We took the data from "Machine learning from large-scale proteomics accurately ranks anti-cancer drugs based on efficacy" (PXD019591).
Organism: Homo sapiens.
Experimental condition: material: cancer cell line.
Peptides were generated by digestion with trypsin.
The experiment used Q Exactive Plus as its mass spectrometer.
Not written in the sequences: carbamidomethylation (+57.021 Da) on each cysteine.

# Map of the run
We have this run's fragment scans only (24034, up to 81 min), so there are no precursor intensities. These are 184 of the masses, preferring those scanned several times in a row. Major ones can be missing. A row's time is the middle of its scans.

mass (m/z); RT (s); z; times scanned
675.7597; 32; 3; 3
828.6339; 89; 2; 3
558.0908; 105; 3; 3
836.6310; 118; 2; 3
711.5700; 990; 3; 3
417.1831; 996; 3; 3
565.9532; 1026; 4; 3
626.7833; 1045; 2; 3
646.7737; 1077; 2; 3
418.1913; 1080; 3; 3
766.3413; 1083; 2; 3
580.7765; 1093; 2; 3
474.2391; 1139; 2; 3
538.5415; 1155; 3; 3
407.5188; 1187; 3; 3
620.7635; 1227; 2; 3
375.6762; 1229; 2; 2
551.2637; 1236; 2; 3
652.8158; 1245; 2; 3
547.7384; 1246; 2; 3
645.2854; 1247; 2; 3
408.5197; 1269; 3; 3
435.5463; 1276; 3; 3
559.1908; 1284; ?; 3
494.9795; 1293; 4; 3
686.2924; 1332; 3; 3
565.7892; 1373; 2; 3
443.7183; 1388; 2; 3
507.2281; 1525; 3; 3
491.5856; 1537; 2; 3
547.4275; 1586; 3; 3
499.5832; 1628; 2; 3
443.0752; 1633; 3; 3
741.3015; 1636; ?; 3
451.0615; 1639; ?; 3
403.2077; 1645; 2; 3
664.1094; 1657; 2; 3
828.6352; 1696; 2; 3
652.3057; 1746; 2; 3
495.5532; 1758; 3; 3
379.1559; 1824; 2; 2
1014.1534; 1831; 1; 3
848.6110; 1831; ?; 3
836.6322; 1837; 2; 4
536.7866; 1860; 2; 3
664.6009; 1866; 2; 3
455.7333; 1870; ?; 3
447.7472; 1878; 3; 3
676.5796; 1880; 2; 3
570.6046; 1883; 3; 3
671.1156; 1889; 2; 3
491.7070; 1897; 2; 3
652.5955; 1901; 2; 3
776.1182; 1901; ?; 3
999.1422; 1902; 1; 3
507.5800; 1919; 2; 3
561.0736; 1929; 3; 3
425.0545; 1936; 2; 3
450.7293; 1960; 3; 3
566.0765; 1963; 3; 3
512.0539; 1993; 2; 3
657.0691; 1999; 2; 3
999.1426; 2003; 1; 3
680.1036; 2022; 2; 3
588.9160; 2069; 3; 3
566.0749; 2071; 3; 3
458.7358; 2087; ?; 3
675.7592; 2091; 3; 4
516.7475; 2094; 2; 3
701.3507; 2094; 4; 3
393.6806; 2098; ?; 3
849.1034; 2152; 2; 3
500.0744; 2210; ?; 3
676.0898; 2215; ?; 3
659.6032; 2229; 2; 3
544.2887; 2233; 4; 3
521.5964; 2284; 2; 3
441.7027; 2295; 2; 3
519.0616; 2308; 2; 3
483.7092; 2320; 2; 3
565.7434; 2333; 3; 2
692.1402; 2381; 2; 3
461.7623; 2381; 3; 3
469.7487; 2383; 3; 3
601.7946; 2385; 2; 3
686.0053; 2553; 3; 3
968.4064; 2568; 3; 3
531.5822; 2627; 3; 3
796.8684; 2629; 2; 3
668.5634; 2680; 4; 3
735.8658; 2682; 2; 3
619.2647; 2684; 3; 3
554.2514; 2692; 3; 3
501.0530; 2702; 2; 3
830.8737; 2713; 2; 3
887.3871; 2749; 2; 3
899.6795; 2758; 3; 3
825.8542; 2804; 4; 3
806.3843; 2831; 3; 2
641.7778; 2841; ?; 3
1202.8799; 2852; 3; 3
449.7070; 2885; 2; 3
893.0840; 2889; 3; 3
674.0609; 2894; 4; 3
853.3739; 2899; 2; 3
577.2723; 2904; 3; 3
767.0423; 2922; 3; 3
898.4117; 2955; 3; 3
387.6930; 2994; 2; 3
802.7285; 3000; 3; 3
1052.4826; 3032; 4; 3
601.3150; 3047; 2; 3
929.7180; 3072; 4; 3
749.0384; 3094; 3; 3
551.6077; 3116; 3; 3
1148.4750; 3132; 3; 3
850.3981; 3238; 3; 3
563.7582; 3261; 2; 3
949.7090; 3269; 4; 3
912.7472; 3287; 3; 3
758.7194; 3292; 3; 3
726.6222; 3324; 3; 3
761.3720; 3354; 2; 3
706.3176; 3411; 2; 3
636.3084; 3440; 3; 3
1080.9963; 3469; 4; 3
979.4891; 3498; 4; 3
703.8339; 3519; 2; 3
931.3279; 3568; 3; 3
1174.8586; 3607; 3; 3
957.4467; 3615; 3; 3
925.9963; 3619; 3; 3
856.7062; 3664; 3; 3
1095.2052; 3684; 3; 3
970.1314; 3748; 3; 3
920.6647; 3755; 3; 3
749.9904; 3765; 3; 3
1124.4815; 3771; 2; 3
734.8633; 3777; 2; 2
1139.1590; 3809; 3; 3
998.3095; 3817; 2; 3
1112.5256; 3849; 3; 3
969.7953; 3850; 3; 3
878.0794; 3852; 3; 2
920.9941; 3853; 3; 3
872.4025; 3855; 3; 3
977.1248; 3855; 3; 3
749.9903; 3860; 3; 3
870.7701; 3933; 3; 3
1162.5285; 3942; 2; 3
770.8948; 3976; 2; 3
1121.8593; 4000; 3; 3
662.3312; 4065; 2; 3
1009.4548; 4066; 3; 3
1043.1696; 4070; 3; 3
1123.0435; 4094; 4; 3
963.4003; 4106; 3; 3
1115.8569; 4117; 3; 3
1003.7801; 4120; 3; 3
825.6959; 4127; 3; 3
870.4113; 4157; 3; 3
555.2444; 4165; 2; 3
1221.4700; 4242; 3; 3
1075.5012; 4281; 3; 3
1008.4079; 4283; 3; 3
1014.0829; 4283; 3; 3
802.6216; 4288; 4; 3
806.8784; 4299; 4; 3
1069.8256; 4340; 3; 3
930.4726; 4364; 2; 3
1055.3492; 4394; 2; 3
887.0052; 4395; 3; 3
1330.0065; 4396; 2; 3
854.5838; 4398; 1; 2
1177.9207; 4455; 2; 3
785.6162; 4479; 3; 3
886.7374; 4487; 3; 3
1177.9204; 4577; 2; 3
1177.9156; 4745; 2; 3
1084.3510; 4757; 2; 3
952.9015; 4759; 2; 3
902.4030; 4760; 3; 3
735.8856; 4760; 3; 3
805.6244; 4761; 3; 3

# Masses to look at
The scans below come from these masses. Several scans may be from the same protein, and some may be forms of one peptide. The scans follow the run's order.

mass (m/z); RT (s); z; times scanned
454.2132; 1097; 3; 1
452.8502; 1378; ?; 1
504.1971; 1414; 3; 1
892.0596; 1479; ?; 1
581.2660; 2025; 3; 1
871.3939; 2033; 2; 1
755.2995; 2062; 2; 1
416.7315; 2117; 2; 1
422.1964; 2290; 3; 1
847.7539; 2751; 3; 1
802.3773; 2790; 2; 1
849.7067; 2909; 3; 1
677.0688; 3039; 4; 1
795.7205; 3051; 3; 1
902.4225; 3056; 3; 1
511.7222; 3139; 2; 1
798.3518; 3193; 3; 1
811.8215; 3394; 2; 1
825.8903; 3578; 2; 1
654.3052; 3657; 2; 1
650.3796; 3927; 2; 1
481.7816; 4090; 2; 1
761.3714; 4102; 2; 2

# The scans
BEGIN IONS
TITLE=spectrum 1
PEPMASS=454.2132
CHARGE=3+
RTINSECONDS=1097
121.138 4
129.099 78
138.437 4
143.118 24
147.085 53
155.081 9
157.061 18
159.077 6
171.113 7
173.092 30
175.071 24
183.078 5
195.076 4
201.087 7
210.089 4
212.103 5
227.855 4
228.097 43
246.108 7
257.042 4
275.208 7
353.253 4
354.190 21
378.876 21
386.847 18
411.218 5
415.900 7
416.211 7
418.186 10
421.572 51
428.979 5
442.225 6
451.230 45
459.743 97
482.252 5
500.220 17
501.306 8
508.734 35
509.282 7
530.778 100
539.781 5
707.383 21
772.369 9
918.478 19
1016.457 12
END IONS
Ion assignments: 275.21 is y2 | 501.31 is y4 | 1016.46 is y8 | 508.73 is y8++ | 175.07 is b2 | 246.11 is b3 | 442.23 is b5 | 707.38 is y6-H3PO4 | 411.22 is y7-H3PO4++ | 918.48 is y8-H3PO4 | 459.74 is y8-H3PO4++ | 500.22 is y8-NH3++ | 509.28 is y9-H3PO4++ | 157.06 is b2-H2O | 228.10 is b3-H2O
Ranking: {"SSAVPNHS(+79.97)PEKK": 0.99}

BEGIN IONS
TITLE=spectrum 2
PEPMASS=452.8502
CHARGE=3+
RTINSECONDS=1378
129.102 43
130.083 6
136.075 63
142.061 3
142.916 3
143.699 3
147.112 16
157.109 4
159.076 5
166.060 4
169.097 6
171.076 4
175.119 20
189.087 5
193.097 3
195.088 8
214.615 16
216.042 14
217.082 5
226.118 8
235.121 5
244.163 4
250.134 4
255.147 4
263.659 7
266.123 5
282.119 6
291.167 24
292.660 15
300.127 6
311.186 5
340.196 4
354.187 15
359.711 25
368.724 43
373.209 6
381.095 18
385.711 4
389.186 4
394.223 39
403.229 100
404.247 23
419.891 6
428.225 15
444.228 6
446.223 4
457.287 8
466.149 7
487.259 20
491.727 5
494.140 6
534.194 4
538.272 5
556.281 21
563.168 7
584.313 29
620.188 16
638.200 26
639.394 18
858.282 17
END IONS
Ion assignments: 147.11 is y1 | 291.17 is y3 | 428.23 is y4 | 214.62 is y4++ | 250.13 is y5++ | 556.28 is y6 | 494.14 is b3 | 638.20 is b5 | 858.28 is b7 | 129.10 is y1-H2O | 538.27 is y6-H2O | 491.73 is y10-H2O++ | 563.17 is b4-H2O | 620.19 is b5-H2O | 466.15 is a3 | 266.12 is int(GAH) | 282.12 is int(HSG) | 136.08 is Imm-Y | 216.04 is Imm-Y(ph)
Ranking: {"(+42.01)-AY(+79.97)HSGYGAHGSK": 0.95}

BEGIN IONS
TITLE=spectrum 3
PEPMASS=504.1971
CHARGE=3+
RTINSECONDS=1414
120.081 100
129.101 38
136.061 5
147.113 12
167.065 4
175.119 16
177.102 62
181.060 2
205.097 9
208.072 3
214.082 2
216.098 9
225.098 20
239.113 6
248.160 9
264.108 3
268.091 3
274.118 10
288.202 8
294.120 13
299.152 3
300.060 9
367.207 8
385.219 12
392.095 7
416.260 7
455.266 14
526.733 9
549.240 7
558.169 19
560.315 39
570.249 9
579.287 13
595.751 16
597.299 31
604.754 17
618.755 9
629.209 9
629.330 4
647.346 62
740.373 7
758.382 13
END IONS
Ion assignments: 147.11 is y1 | 248.16 is y2 | 385.22 is y3 | 597.30 is y5 | 299.15 is y5++ | 526.73 is y9++ | 570.25 is y10++ | 205.10 is b2 | 129.10 is y1-H2O | 367.21 is y3-H2O | 579.29 is y5-H2O | 604.75 is y11-H3PO4++ | 274.12 is b3-H3PO4 | 177.10 is a2 | 239.11 is int(HT) | 120.08 is Imm-F
Ranking: {"GFS(+79.97)SSCAHPDHTK": 0.95}

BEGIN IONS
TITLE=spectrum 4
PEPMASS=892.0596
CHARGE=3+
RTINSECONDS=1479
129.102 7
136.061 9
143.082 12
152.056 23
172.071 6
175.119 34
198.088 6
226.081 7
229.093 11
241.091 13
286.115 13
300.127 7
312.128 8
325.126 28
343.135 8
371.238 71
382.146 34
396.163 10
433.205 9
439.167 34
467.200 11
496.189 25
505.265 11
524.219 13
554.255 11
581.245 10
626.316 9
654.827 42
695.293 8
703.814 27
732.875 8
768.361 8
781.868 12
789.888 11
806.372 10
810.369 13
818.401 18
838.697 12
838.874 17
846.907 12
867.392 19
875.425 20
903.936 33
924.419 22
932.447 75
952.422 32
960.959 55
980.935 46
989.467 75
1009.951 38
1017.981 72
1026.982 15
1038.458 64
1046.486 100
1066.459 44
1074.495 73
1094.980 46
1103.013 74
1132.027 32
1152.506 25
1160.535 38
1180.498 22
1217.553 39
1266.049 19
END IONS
Ion assignments: 175.12 is y1 | 371.24 is y3 | 433.21 is y8++ | 554.26 is y12++ | 703.81 is y17++ | 781.87 is y19++ | 810.37 is y20++ | 838.87 is y21++ | 867.39 is y22++ | 924.42 is y24++ | 1009.95 is y27++ | 1038.46 is y28++ | 1152.51 is y32++ | 143.08 is b2 | 505.27 is y12-H3PO4++ | 1160.54 is y13-H2O | 1217.55 is y14-H2O | 626.32 is y16-H3PO4++ | 654.83 is y17-H3PO4++ | 732.88 is y19-H3PO4++ | 789.89 is y21-H3PO4++ | 818.40 is y22-H3PO4++ | 846.91 is y23-H3PO4++ | 875.43 is y24-H3PO4++ | 903.94 is y25-H3PO4++ | 932.45 is y26-H3PO4++ | 960.96 is y27-H3PO4++ | 989.47 is y28-H3PO4++ | 1017.98 is y29-H3PO4++ | 1046.49 is y30-H3PO4++ | 1132.03 is y33-H3PO4++ | 467.20 is b8-H2O | 524.22 is b9-H2O | 581.25 is b10-H2O | 695.29 is b12-H2O | 172.07 is int(GGG) | 229.09 is int(GGGG)
Ranking: {"AAGGGGGGGGGGGGGGGGGGVGGGGAGGGAGGGRS(+79.97)PVR": 0.99}

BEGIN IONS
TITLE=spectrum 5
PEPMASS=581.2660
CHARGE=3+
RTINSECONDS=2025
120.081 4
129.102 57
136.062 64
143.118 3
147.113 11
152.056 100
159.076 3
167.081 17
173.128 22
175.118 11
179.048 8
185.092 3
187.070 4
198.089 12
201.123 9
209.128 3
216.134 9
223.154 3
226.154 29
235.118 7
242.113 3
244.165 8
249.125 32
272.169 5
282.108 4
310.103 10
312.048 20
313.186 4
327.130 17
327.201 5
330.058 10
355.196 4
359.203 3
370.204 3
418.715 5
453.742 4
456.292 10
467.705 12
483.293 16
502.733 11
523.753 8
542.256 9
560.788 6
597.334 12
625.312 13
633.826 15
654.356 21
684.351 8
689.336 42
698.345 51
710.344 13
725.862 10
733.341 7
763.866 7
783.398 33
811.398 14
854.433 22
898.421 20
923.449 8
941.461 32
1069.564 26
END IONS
Ion assignments: 249.13 is y2 | 226.15 is b2 | 313.19 is b3 | 370.20 is b4 | 483.29 is b5 | 597.33 is b6 | 654.36 is b7 | 783.40 is b8 | 854.43 is b9 | 941.46 is b10 | 1069.56 is b11 | 209.13 is b2-NH3 | 418.72 is b9-H2O++ | 923.45 is b10-H2O | 633.83 is b13-H3PO4++ | 698.35 is b14-H3PO4++ | 763.87 is b15-H3PO4++ | 242.11 is int(PSG) | 355.20 is int(PSGL)
Ranking: {"KPSGLNGEASKS(+79.97)QEMV": 0.85, "KPSGLNGEAS(+79.97)KSQEMV": 0.15}

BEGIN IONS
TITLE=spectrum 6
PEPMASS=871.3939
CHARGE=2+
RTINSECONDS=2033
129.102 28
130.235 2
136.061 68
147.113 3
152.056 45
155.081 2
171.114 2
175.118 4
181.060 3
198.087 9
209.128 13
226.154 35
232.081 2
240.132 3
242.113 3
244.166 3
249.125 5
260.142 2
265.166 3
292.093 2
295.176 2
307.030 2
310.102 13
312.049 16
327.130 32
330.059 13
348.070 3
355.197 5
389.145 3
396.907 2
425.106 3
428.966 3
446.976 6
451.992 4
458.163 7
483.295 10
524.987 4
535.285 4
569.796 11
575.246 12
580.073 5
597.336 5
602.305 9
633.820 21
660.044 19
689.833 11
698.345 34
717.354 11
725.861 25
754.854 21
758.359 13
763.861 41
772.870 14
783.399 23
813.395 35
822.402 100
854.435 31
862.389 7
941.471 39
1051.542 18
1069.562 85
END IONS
The same neutral mass as scan 5, in a different charge state and at about the same time. The peaks in common include that scan's b2, b5, b6, b8, b9, b10, b11 and y2.
Ion assignments: 249.13 is y2 | 226.15 is b2 | 483.30 is b5 | 597.34 is b6 | 783.40 is b8 | 854.44 is b9 | 941.47 is b10 | 1069.56 is b11 | 535.29 is b11++ | 575.25 is y5-H3PO4 | 758.36 is y15-H3PO4++ | 209.13 is b2-NH3 | 295.18 is b3-H2O | 1051.54 is b11-H2O | 569.80 is b12-H3PO4++ | 633.82 is b13-H3PO4++ | 698.35 is b14-H3PO4++ | 763.86 is b15-H3PO4++ | 822.40 is precursor-H3PO4++ | 862.39 is precursor-H2O++ | 171.11 is int(GL) | 242.11 is int(PSG) | 355.20 is int(PSGL) | 425.11 is int(S(+79.97)QE)
Ranking: {"KPSGLNGEASKS(+79.97)QEMV": 0.98}

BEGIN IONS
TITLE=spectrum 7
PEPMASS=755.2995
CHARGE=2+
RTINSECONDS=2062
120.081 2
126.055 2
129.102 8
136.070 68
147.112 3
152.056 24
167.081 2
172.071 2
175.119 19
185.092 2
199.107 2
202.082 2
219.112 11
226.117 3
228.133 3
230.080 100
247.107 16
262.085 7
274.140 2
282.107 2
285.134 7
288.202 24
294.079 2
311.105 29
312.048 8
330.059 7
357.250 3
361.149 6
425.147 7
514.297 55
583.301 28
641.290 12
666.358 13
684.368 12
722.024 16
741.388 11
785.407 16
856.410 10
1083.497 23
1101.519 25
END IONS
Ion assignments: 175.12 is y1 | 288.20 is y2 | 514.30 is y4 | 311.11 is b2 | 425.15 is b3 | 684.37 is y6-H3PO4 | 785.41 is y7-H3PO4 | 1101.52 is y10-H3PO4 | 247.11 is b2-CH4SO | 361.15 is b3-CH4SO
Ranking: {"YM(+15.99)NSDTTS(+79.97)PELR": 0.80, "YM(+15.99)NSDTT(+79.97)SPELR": 0.10}

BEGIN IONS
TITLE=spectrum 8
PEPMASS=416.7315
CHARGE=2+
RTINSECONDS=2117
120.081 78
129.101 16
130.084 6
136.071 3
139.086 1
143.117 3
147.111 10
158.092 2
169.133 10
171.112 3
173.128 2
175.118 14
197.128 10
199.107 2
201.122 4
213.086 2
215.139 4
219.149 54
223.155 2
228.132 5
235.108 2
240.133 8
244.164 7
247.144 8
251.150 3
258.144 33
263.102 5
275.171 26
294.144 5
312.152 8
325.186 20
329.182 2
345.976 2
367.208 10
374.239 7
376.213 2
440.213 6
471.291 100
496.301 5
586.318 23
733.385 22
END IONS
Ion assignments: 147.11 is y1 | 275.17 is y2 | 374.24 is y3 | 471.29 is y4 | 586.32 is y5 | 733.39 is y6 | 247.14 is b2 | 129.10 is y1-H2O | 130.08 is y1-NH3 | 258.14 is y2-NH3 | 219.15 is a2 | 169.13 is int(PV-CO) | 197.13 is int(PV) | 213.09 is int(DP) | 228.13 is int(VQ) | 235.11 is int(FD-CO) | 263.10 is int(FD) | 312.15 is int(DPV) | 325.19 is int(PVQ) | 440.21 is int(DPVQ) | 120.08 is Imm-F
Ranking: {"VFDPVQK": 0.99}

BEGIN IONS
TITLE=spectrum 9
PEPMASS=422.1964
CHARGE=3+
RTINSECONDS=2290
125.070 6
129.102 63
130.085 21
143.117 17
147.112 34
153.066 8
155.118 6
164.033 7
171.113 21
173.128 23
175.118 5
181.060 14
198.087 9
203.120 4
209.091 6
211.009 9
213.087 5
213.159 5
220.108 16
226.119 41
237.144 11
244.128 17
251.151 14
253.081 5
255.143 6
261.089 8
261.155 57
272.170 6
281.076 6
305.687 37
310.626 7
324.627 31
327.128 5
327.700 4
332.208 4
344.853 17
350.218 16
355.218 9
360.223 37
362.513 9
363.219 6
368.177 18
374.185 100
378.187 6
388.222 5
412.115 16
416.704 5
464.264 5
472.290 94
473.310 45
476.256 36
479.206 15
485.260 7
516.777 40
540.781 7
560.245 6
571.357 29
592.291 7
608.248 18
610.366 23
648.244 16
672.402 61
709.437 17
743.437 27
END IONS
Ion assignments: 147.11 is y1 | 261.16 is y2 | 360.22 is y3 | 473.31 is y4 | 610.37 is y5 | 305.69 is y5++ | 709.44 is y6 | 355.22 is y6++ | 485.26 is y8++ | 129.10 is y1-H2O | 130.09 is y1-NH3 | 244.13 is y2-NH3 | 476.26 is y8-H2O++ | 540.78 is y9-NH3++ | 198.09 is b2-H3PO4 | 327.13 is b3-H3PO4 | 350.22 is int(VHL) | 368.18 is int(MVH) | 464.26 is int(HLVN)
Ranking: {"S(+79.97)QEMVHLVNK": 0.99}

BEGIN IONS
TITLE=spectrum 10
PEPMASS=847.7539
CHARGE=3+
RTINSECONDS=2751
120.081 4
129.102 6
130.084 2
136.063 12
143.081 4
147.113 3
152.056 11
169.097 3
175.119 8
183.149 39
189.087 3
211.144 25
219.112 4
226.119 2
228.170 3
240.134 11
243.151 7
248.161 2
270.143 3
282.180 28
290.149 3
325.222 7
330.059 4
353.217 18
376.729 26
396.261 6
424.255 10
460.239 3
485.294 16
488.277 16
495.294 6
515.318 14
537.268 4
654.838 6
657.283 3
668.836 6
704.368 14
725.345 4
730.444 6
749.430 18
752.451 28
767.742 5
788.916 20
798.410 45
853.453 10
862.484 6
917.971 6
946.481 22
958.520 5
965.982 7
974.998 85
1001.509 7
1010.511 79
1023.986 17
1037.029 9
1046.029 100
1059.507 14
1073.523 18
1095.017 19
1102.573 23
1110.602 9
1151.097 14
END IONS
Ion assignments: 175.12 is y1 | 485.29 is y4 | 243.15 is y4++ | 752.45 is y7 | 376.73 is y7++ | 1073.52 is y10 | 537.27 is y10++ | 1023.99 is y21++ | 1059.51 is y22++ | 1095.02 is y23++ | 143.08 is b2 | 240.13 is b3 | 353.22 is b4 | 424.26 is b5 | 495.29 is b6 | 488.28 is y10-H3PO4++ | 853.45 is y18-H3PO4++ | 917.97 is y19-H3PO4++ | 946.48 is y20-H3PO4++ | 975.00 is y21-H3PO4++ | 1010.51 is y22-H3PO4++ | 1046.03 is y23-H3PO4++ | 1102.57 is y24-H3PO4++ | 1151.10 is y25-H3PO4++ | 325.22 is a4 | 396.26 is a5 | 169.10 is int(AP) | 183.15 is int(PL-CO) | 189.09 is int(TS) | 211.14 is int(PL) | 282.18 is int(APL)
Ranking: {"AAPLAAGGEEAAATTSVPGS(+79.97)PGLPGRR": 0.99}

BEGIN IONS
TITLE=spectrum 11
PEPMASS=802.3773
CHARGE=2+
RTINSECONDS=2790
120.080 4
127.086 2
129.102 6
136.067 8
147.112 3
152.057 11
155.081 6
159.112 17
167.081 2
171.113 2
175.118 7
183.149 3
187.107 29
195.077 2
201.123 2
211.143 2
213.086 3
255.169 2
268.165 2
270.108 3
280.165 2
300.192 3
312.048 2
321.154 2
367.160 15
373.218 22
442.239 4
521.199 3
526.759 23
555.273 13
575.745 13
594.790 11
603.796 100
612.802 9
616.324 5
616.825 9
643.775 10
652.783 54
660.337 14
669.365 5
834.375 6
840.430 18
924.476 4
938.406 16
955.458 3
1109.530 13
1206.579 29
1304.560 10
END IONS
Ion assignments: 175.12 is y1 | 373.22 is y3 | 938.41 is y8 | 575.75 is y10++ | 1304.56 is y12 | 652.78 is y12++ | 187.11 is b2 | 300.19 is b3 | 442.24 is y4-H3PO4 | 669.37 is y6-H3PO4 | 840.43 is y8-H3PO4 | 955.46 is y9-H3PO4 | 526.76 is y10-H3PO4++ | 1109.53 is y11-H3PO4 | 555.27 is y11-H3PO4++ | 1206.58 is y12-H3PO4 | 603.80 is y12-H3PO4++ | 643.78 is y12-H2O++ | 660.34 is y13-H3PO4++ | 159.11 is a2 | 127.09 is int(PG-CO) | 155.08 is int(PG) | 183.15 is int(LP-CO) | 211.14 is int(LP) | 213.09 is int(PD) | 268.17 is int(LPG) | 270.11 is int(GPD) | 367.16 is int(PGPD)
Ranking: {"SVLPGPDGNINS(+79.97)PTR": 0.99}

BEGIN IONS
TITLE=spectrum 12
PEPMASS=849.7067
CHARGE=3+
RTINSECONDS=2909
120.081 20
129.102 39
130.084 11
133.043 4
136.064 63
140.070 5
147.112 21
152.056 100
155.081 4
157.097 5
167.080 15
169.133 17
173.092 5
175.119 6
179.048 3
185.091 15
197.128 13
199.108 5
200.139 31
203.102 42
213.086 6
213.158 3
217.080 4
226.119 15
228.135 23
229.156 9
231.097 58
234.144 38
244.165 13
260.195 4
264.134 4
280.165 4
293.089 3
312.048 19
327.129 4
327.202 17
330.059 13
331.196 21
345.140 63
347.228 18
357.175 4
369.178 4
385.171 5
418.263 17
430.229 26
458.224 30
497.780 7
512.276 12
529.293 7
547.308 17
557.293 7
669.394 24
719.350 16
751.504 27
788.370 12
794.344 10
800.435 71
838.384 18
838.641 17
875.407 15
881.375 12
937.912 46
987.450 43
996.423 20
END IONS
Ion assignments: 147.11 is y1 | 234.14 is y2 | 347.23 is y3 | 418.26 is y4 | 547.31 is y5 | 719.35 is y7 | 231.10 is b2 | 345.14 is b3 | 458.22 is b4 | 557.29 is b5 | 129.10 is y1-H2O | 130.08 is y1-NH3 | 529.29 is y5-H2O | 788.37 is y8-H3PO4 | 875.41 is y9-H3PO4 | 213.09 is b2-H2O | 327.13 is b3-H2O | 203.10 is a2 | 430.23 is a4 | 327.20 is int(NLV) | 357.18 is int(ENL) | 120.08 is Imm-F | 133.04 is Imm-C(cam)
Ranking: {"TENLVLSSHTGFCQSS(+79.97)GDEALSK": 0.75, "TENLVLSSHTGFCQS(+79.97)SGDEALSK": 0.20}

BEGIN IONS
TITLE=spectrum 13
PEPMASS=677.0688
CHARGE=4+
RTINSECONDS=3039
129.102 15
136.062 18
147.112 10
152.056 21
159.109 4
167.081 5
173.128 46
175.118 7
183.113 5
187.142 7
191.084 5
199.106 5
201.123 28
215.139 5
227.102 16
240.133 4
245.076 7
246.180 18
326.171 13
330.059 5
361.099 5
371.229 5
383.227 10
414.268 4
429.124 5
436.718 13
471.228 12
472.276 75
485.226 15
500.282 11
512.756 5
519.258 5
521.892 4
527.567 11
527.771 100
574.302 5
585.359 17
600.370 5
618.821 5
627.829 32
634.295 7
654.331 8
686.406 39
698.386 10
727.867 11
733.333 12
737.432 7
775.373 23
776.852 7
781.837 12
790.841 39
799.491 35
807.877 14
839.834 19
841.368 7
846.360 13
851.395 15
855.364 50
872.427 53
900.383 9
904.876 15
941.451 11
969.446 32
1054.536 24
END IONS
Ion assignments: 147.11 is y1 | 246.18 is y2 | 472.28 is y4 | 585.36 is y5 | 686.41 is y6 | 799.49 is y7 | 600.37 is b6 | 737.43 is b7 | 512.76 is b10++ | 634.30 is b12++ | 839.83 is b15++ | 129.10 is y1-H2O | 627.83 is y11-NH3++ | 183.11 is b2-NH3 | 383.23 is b4-NH3 | 733.33 is b14-H3PO4++ | 790.84 is b15-H3PO4++ | 855.36 is b16-H3PO4++ | 326.17 is int(PEV)
Ranking: {"KALSSLHGDDQDS(+79.97)EDEVLTIPEVK": 0.99}

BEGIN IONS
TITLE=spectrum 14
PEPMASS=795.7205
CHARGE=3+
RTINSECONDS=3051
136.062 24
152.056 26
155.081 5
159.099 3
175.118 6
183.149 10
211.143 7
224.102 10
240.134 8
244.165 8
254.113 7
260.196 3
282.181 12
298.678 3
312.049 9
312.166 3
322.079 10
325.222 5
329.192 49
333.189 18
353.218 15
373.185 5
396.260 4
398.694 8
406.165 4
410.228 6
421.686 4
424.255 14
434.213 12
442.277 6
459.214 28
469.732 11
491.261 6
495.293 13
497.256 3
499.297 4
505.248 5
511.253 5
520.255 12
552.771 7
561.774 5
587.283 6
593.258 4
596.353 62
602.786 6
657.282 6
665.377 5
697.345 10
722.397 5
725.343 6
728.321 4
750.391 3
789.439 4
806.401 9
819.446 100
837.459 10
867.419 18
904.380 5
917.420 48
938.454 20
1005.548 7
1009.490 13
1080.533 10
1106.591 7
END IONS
Relative to scan 10, the neutral mass is about 156.10 Da lighter. Recurring here: scan 10's b3, b4, b5, b6 and y1. Moved by the same mass, divided by the ion's charge: that scan's y4 to 329.19 (y3 here), y7 to 596.35 (y6 here), y7++ to 298.68 (y6++ here), y10 to 917.42 (y9 here), y10++ to 459.21 (y9++ here).
Ion assignments: 175.12 is y1 | 329.19 is y3 | 442.28 is y4 | 499.30 is y5 | 596.35 is y6 | 298.68 is y6++ | 917.42 is y9 | 459.21 is y9++ | 602.79 is y12++ | 240.13 is b3 | 353.22 is b4 | 424.26 is b5 | 495.29 is b6 | 867.42 is b10 | 938.45 is b11 | 1009.49 is b12 | 1080.53 is b13 | 312.17 is y3-NH3 | 665.38 is y7-H3PO4 | 333.19 is y7-H3PO4++ | 722.40 is y8-H3PO4 | 819.45 is y9-H3PO4 | 410.23 is y9-H3PO4++ | 1005.55 is y11-H3PO4 | 1106.59 is y12-H3PO4 | 325.22 is a4 | 396.26 is a5 | 155.08 is int(PG) | 183.15 is int(PL-CO) | 211.14 is int(PL) | 282.18 is int(APL) | 322.08 is int(PGS(+79.97))
Ranking: {"AAPLAAGGEEAAATTSVPGS(+79.97)PGLPGR": 0.99}

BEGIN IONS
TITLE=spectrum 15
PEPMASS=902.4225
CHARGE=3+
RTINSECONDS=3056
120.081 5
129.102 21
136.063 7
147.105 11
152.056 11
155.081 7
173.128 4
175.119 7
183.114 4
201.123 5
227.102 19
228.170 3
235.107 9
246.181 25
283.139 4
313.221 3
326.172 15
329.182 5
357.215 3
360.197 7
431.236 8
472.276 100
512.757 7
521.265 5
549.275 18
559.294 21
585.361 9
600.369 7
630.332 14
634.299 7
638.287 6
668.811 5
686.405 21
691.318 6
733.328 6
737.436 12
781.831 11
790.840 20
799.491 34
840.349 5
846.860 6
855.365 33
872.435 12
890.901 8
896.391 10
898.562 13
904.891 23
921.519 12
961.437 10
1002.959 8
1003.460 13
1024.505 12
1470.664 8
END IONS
The same neutral mass as scan 13, at another charge and at about the same time. Shared peaks include that scan's b7, b10++, b12++, y2, y4, y5, y6 and y7.
Ion assignments: 246.18 is y2 | 472.28 is y4 | 585.36 is y5 | 686.41 is y6 | 799.49 is y7 | 898.56 is y8 | 313.22 is b3 | 600.37 is b6 | 737.44 is b7 | 1024.51 is b10 | 512.76 is b10++ | 634.30 is b12++ | 129.10 is y1-H2O | 228.17 is y2-H2O | 357.22 is y3-H2O | 183.11 is b2-NH3 | 668.81 is b13-H3PO4++ | 733.33 is b14-H3PO4++ | 790.84 is b15-H3PO4++ | 855.37 is b16-H3PO4++ | 904.89 is b17-H3PO4++ | 961.44 is b18-H3PO4++ | 173.13 is int(LS-CO) | 201.12 is int(LS) | 227.10 is int(PE) | 326.17 is int(PEV)
Ranking: {"KALSSLHGDDQDS(+79.97)EDEVLTIPEVK": 0.99}

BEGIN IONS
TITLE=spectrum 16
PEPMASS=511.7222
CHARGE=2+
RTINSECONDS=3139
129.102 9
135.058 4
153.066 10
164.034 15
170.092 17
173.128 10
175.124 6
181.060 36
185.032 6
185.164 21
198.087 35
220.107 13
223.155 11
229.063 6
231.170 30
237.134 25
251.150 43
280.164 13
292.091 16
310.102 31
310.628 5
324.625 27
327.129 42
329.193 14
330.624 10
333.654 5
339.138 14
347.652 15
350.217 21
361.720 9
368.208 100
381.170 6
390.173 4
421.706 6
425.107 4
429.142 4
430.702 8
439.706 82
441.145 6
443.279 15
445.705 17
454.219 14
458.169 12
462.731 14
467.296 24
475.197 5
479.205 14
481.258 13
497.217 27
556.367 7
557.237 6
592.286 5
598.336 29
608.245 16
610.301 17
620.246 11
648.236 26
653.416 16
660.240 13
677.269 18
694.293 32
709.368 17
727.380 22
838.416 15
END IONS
Ion assignments: 231.17 is y2 | 467.30 is y4 | 598.34 is y5 | 727.38 is y6 | 425.11 is b3 | 350.22 is y3-H2O | 709.37 is y6-H2O | 838.42 is y7-NH3 | 198.09 is b2-H3PO4 | 327.13 is b3-H3PO4 | 458.17 is b4-H3PO4 | 557.24 is b5-H3PO4 | 694.29 is b6-H3PO4 | 347.65 is b6-H3PO4++ | 462.73 is precursor-H3PO4++ | 481.26 is int(MVHL) | 497.22 is int(EMVH)
Ranking: {"S(+79.97)QEMVHLV": 0.99}

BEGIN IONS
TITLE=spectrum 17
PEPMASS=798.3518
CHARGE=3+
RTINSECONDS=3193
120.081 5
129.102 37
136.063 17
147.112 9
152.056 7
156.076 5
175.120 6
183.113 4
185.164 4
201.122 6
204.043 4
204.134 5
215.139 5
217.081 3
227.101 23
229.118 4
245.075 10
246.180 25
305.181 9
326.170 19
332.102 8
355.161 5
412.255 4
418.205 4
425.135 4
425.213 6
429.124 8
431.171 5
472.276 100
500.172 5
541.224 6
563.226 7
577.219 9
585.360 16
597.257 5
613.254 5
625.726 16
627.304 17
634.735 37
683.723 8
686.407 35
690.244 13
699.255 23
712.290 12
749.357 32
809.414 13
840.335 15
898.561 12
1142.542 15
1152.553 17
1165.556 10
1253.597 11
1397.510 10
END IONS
Against scan 15, the neutral mass is about 312.21 Da lighter. The peaks in common include scan 15's y2, y4, y5, y6 and y8. Moved by the same mass: that scan's b7 to 425.21 (b4 here), b10 to 712.29 (b7 here).
Ion assignments: 147.11 is y1 | 246.18 is y2 | 472.28 is y4 | 585.36 is y5 | 686.41 is y6 | 898.56 is y8 | 425.21 is b4 | 597.26 is b6 | 712.29 is b7 | 683.72 is b12++ | 129.10 is y1-H2O | 577.22 is b11-H3PO4++ | 634.74 is b12-H3PO4++ | 1397.51 is b13-H3PO4 | 699.26 is b13-H3PO4++ | 183.11 is int(SL-H2O) | 201.12 is int(SL) | 215.14 is int(LT) | 217.08 is int(ED-CO) | 227.10 is int(PE) | 229.12 is int(EV) | 245.08 is int(ED) | 326.17 is int(PEV)
Ranking: {"SSLHGDDQDS(+79.97)EDEVLTIPEVK": 0.99}

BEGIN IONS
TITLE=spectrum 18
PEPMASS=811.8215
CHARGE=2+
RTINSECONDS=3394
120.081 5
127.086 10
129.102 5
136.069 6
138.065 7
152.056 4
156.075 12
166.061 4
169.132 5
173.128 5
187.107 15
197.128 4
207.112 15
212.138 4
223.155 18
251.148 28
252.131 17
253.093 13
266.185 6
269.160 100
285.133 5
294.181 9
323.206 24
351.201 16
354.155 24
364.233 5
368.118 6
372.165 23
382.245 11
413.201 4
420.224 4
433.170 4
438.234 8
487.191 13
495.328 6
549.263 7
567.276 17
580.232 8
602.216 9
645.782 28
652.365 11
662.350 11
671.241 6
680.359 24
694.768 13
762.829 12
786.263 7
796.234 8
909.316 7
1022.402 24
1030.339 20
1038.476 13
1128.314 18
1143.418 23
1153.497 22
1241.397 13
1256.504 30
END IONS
Ion assignments: 269.16 is y2 | 382.25 is y3 | 495.33 is y4 | 694.77 is y11++ | 372.17 is b3 | 487.19 is b4 | 602.22 is b5 | 1128.31 is b9 | 1241.40 is b10 | 251.15 is y2-H2O | 364.23 is y3-H2O | 1038.48 is y9-H3PO4 | 1153.50 is y10-H3PO4 | 645.78 is y11-H3PO4++ | 354.16 is b3-H2O | 671.24 is b6-H3PO4 | 786.26 is b7-H3PO4 | 1030.34 is b9-H3PO4 | 1143.42 is b10-H3PO4 | 1256.50 is b11-H3PO4 | 207.11 is a2 | 762.83 is precursor-H3PO4++ | 253.09 is int(HD) | 285.13 is int(FH) | 368.12 is int(HDD) | 120.08 is Imm-F
Ranking: {"SFHDDS(+79.97)DEDLLHI": 0.99}

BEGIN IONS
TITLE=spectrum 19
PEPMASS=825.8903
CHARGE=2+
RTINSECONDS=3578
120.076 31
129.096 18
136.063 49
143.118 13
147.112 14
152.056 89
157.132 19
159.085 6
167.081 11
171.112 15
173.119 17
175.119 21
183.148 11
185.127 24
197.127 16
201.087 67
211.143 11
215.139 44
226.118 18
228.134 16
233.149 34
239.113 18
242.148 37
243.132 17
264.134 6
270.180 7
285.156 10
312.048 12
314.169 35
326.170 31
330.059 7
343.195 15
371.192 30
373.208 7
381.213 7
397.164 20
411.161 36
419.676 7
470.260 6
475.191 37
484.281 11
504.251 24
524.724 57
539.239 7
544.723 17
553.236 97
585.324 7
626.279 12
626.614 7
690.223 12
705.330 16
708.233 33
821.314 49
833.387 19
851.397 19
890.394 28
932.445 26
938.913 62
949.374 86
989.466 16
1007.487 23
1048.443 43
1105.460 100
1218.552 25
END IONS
Ion assignments: 233.15 is y2 | 239.11 is b2 | 708.23 is b6 | 821.31 is b7 | 411.16 is b7++ | 949.37 is b8 | 475.19 is b8++ | 1048.44 is b9 | 524.72 is b9++ | 1105.46 is b10 | 553.24 is b10++ | 1218.55 is b11 | 215.14 is y2-H2O | 585.32 is y6-H2O | 690.22 is b6-H2O | 851.40 is b8-H3PO4 | 1007.49 is b10-H3PO4 | 504.25 is b10-H3PO4++ | 544.72 is b10-NH3++ | 143.12 is int(GL-CO) | 157.13 is int(LA-CO) | 171.11 is int(GL) | 185.13 is int(LA) | 201.09 is int(AE) | 228.13 is int(NI) | 242.15 is int(IQ) | 243.13 is int(EL) | 270.18 is int(VGL) | 285.16 is int(QVG) | 314.17 is int(LAE) | 371.19 is int(GLAE)
Ranking: {"HTS(+79.97)TSNIQVGLAELT": 0.50, "HTST(+79.97)SNIQVGLAELT": 0.30, "HTSTS(+79.97)NIQVGLAELT": 0.15}

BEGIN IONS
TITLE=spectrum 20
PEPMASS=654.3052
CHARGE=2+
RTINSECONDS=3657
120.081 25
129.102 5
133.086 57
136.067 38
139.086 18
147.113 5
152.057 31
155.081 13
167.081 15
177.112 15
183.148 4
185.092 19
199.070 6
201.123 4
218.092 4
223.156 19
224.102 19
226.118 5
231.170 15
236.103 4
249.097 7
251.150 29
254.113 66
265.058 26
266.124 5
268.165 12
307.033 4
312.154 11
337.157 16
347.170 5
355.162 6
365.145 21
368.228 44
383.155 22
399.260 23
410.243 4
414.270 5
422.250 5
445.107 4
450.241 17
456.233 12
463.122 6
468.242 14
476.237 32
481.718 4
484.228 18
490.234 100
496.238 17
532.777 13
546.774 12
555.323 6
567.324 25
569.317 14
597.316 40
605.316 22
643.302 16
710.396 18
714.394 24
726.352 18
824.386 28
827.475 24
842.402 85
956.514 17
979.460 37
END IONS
Ion assignments: 231.17 is y2 | 368.23 is y3 | 567.32 is y5 | 714.39 is y6 | 827.48 is y7 | 956.51 is y8 | 265.06 is b2 | 167.08 is b2-H3PO4 | 254.11 is b3-H3PO4 | 383.16 is b4-H3PO4 | 463.12 is b4-H2O | 496.24 is b5-H3PO4 | 643.30 is b6-H3PO4 | 842.40 is b8-H3PO4 | 979.46 is b9-H3PO4 | 490.23 is b9-H3PO4++ | 546.77 is b10-H3PO4++ | 605.32 is precursor-H3PO4++ | 185.09 is int(PS) | 223.16 is int(HI-CO) | 251.15 is int(HI) | 266.12 is int(QH) | 347.17 is int(FAQ) | 484.23 is int(FAQH) | 120.08 is Imm-F
Ranking: {"S(+79.97)PSELFAQHIV": 0.98}

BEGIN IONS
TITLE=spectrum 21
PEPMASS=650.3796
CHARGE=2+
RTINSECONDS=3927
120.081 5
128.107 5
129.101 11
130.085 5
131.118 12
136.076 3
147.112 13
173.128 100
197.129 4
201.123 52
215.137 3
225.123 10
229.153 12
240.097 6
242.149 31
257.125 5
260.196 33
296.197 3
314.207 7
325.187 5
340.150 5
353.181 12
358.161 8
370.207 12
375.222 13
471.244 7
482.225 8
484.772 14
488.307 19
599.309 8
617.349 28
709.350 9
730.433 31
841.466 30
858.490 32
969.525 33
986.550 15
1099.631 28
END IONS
Ion assignments: 147.11 is y1 | 260.20 is y2 | 375.22 is y3 | 488.31 is y4 | 617.35 is y5 | 730.43 is y6 | 858.49 is y7 | 986.55 is y8 | 1099.63 is y9 | 201.12 is b2 | 314.21 is b3 | 129.10 is y1-H2O | 130.09 is y1-NH3 | 841.47 is y7-NH3 | 969.53 is y8-NH3 | 484.77 is y8-H2O++ | 296.20 is b3-H2O | 173.13 is a2 | 242.15 is int(LQ) | 257.13 is int(QQ) | 340.15 is int(ELD-H2O) | 358.16 is int(ELD) | 370.21 is int(LQQ) | 471.24 is int(IELD)
Ranking: {"SILQQIELDLK": 0.99}

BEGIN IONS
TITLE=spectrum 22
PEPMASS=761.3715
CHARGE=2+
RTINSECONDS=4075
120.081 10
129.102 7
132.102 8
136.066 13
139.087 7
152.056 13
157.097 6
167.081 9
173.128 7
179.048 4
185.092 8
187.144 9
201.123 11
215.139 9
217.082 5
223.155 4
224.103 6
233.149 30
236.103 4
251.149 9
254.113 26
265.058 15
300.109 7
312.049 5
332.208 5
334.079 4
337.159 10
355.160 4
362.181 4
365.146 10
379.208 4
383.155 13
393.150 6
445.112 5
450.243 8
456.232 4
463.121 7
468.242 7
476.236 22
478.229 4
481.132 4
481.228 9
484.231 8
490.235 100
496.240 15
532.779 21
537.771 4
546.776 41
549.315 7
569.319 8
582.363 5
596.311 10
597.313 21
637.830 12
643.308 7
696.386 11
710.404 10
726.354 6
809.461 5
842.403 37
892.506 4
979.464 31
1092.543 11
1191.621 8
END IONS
Ion assignments: 132.10 is y1 | 233.15 is y2 | 582.36 is y5 | 265.06 is b2 | 481.13 is b4 | 215.14 is y2-H2O | 167.08 is b2-H3PO4 | 254.11 is b3-H3PO4 | 334.08 is b3-H2O | 383.16 is b4-H3PO4 | 463.12 is b4-H2O | 496.24 is b5-H3PO4 | 643.31 is b6-H3PO4 | 842.40 is b8-H3PO4 | 979.46 is b9-H3PO4 | 490.24 is b9-H3PO4++ | 1092.54 is b10-H3PO4 | 546.78 is b10-H3PO4++ | 1191.62 is b11-H3PO4 | 596.31 is b11-H3PO4++ | 157.10 is int(PS-CO) | 173.13 is int(VT-CO) | 185.09 is int(PS) | 201.12 is int(VT) | 217.08 is int(SE) | 223.16 is int(HI-CO) | 251.15 is int(HI) | 337.16 is int(AQH) | 379.21 is int(QHI) | 450.24 is int(AQHI) | 484.23 is int(FAQH) | 120.08 is Imm-F
Ranking: {"S(+79.97)PSELFAQHIVTI": 0.98}

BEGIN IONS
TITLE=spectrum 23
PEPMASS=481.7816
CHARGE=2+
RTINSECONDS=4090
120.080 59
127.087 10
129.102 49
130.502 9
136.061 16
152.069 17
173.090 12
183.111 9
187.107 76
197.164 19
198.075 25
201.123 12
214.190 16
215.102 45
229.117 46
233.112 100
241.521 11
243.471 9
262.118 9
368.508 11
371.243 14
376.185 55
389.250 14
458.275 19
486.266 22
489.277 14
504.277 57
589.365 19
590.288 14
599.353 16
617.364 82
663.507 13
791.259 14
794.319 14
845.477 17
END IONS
Ion assignments: 233.11 is y2 | 389.25 is b3 | 504.28 is b4 | 617.36 is b5 | 845.48 is b7 | 215.10 is y2-H2O | 371.24 is b3-H2O | 486.27 is b4-H2O | 599.35 is b5-H2O | 214.19 is a2 | 589.37 is a5 | 201.12 is int(DL-CO) | 229.12 is int(DL) | 376.19 is int(LFD) | 120.08 is Imm-F
Ranking: {"KLFDLLDV": 0.99}

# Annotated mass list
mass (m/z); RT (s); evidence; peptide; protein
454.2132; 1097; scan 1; SSAVPNHS(+79.97)PEKK; ARFGAP2
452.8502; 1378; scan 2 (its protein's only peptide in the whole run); (+42.01)-AY(+79.97)HSGYGAHGSK; YIF1A (rests on one peptide)
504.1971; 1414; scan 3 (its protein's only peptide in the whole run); GFS(+79.97)SSCAHPDHTK; DHX30 (rests on one peptide)
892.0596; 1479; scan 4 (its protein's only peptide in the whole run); AAGGGGGGGGGGGGGGGGGGVGGGGAGGGAGGGRS(+79.97)PVR; SHOX2 (rests on one peptide)
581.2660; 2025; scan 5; KPSGLNGEASKS(+79.97)QEMV (site uncertain); CD44
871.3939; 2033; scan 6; KPSGLNGEASKS(+79.97)QEMV; CD44
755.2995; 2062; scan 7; YM(+15.99)NSDTTS(+79.97)PELR (site uncertain); SIN3A
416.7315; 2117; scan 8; VFDPVQK; MTA2
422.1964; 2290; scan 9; S(+79.97)QEMVHLVNK; CD44
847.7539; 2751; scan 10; AAPLAAGGEEAAATTSVPGS(+79.97)PGLPGRR; LRCH4
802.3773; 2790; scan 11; SVLPGPDGNINS(+79.97)PTR; POGZ
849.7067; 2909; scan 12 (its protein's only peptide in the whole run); TENLVLSSHTGFCQSS(+79.97)GDEALSK (site uncertain); ATRX (rests on one peptide)
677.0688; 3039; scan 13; KALSSLHGDDQDS(+79.97)EDEVLTIPEVK; IGF2R
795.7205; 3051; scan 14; AAPLAAGGEEAAATTSVPGS(+79.97)PGLPGR; LRCH4
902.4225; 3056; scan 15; KALSSLHGDDQDS(+79.97)EDEVLTIPEVK; IGF2R
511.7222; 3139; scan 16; S(+79.97)QEMVHLV; CD44
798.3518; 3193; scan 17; SSLHGDDQDS(+79.97)EDEVLTIPEVK; IGF2R
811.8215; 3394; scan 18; SFHDDS(+79.97)DEDLLHI; IGF2R
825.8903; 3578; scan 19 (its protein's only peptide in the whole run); HTS(+79.97)TSNIQVGLAELT (site uncertain); LUZP1 (rests on one peptide)
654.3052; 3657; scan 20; S(+79.97)PSELFAQHIV; THRAP3
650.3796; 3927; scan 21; SILQQIELDLK; EIF4A1
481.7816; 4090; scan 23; KLFDLLDV; DDX39A (or a close relative)
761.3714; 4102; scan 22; S(+79.97)PSELFAQHIVTI; THRAP3

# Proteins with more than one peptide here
- Scans 5, 6, 9 and 16: 3 peptides of CD44 antigen (CD44, P16070). These scans cover residues 695-715 of its 742 residues.
- Scans 10 and 14: 2 peptides of Leucine-rich repeat and calponin homology domain-containing protein 4 (LRCH4, O75427). These scans cover residues 6-32 of its 683 residues.
- Scans 13, 15, 17 and 18: 3 peptides of Cation-independent mannose-6-phosphate receptor (IGF2R, P11717). These scans cover residues 2397-2420 and 2479-2491 of its 2491 residues.
- Scans 20 and 22: 2 peptides of Thyroid hormone receptor-associated protein 3 (THRAP3, Q9Y2W1). These scans cover residues 622-634 of its 955 residues.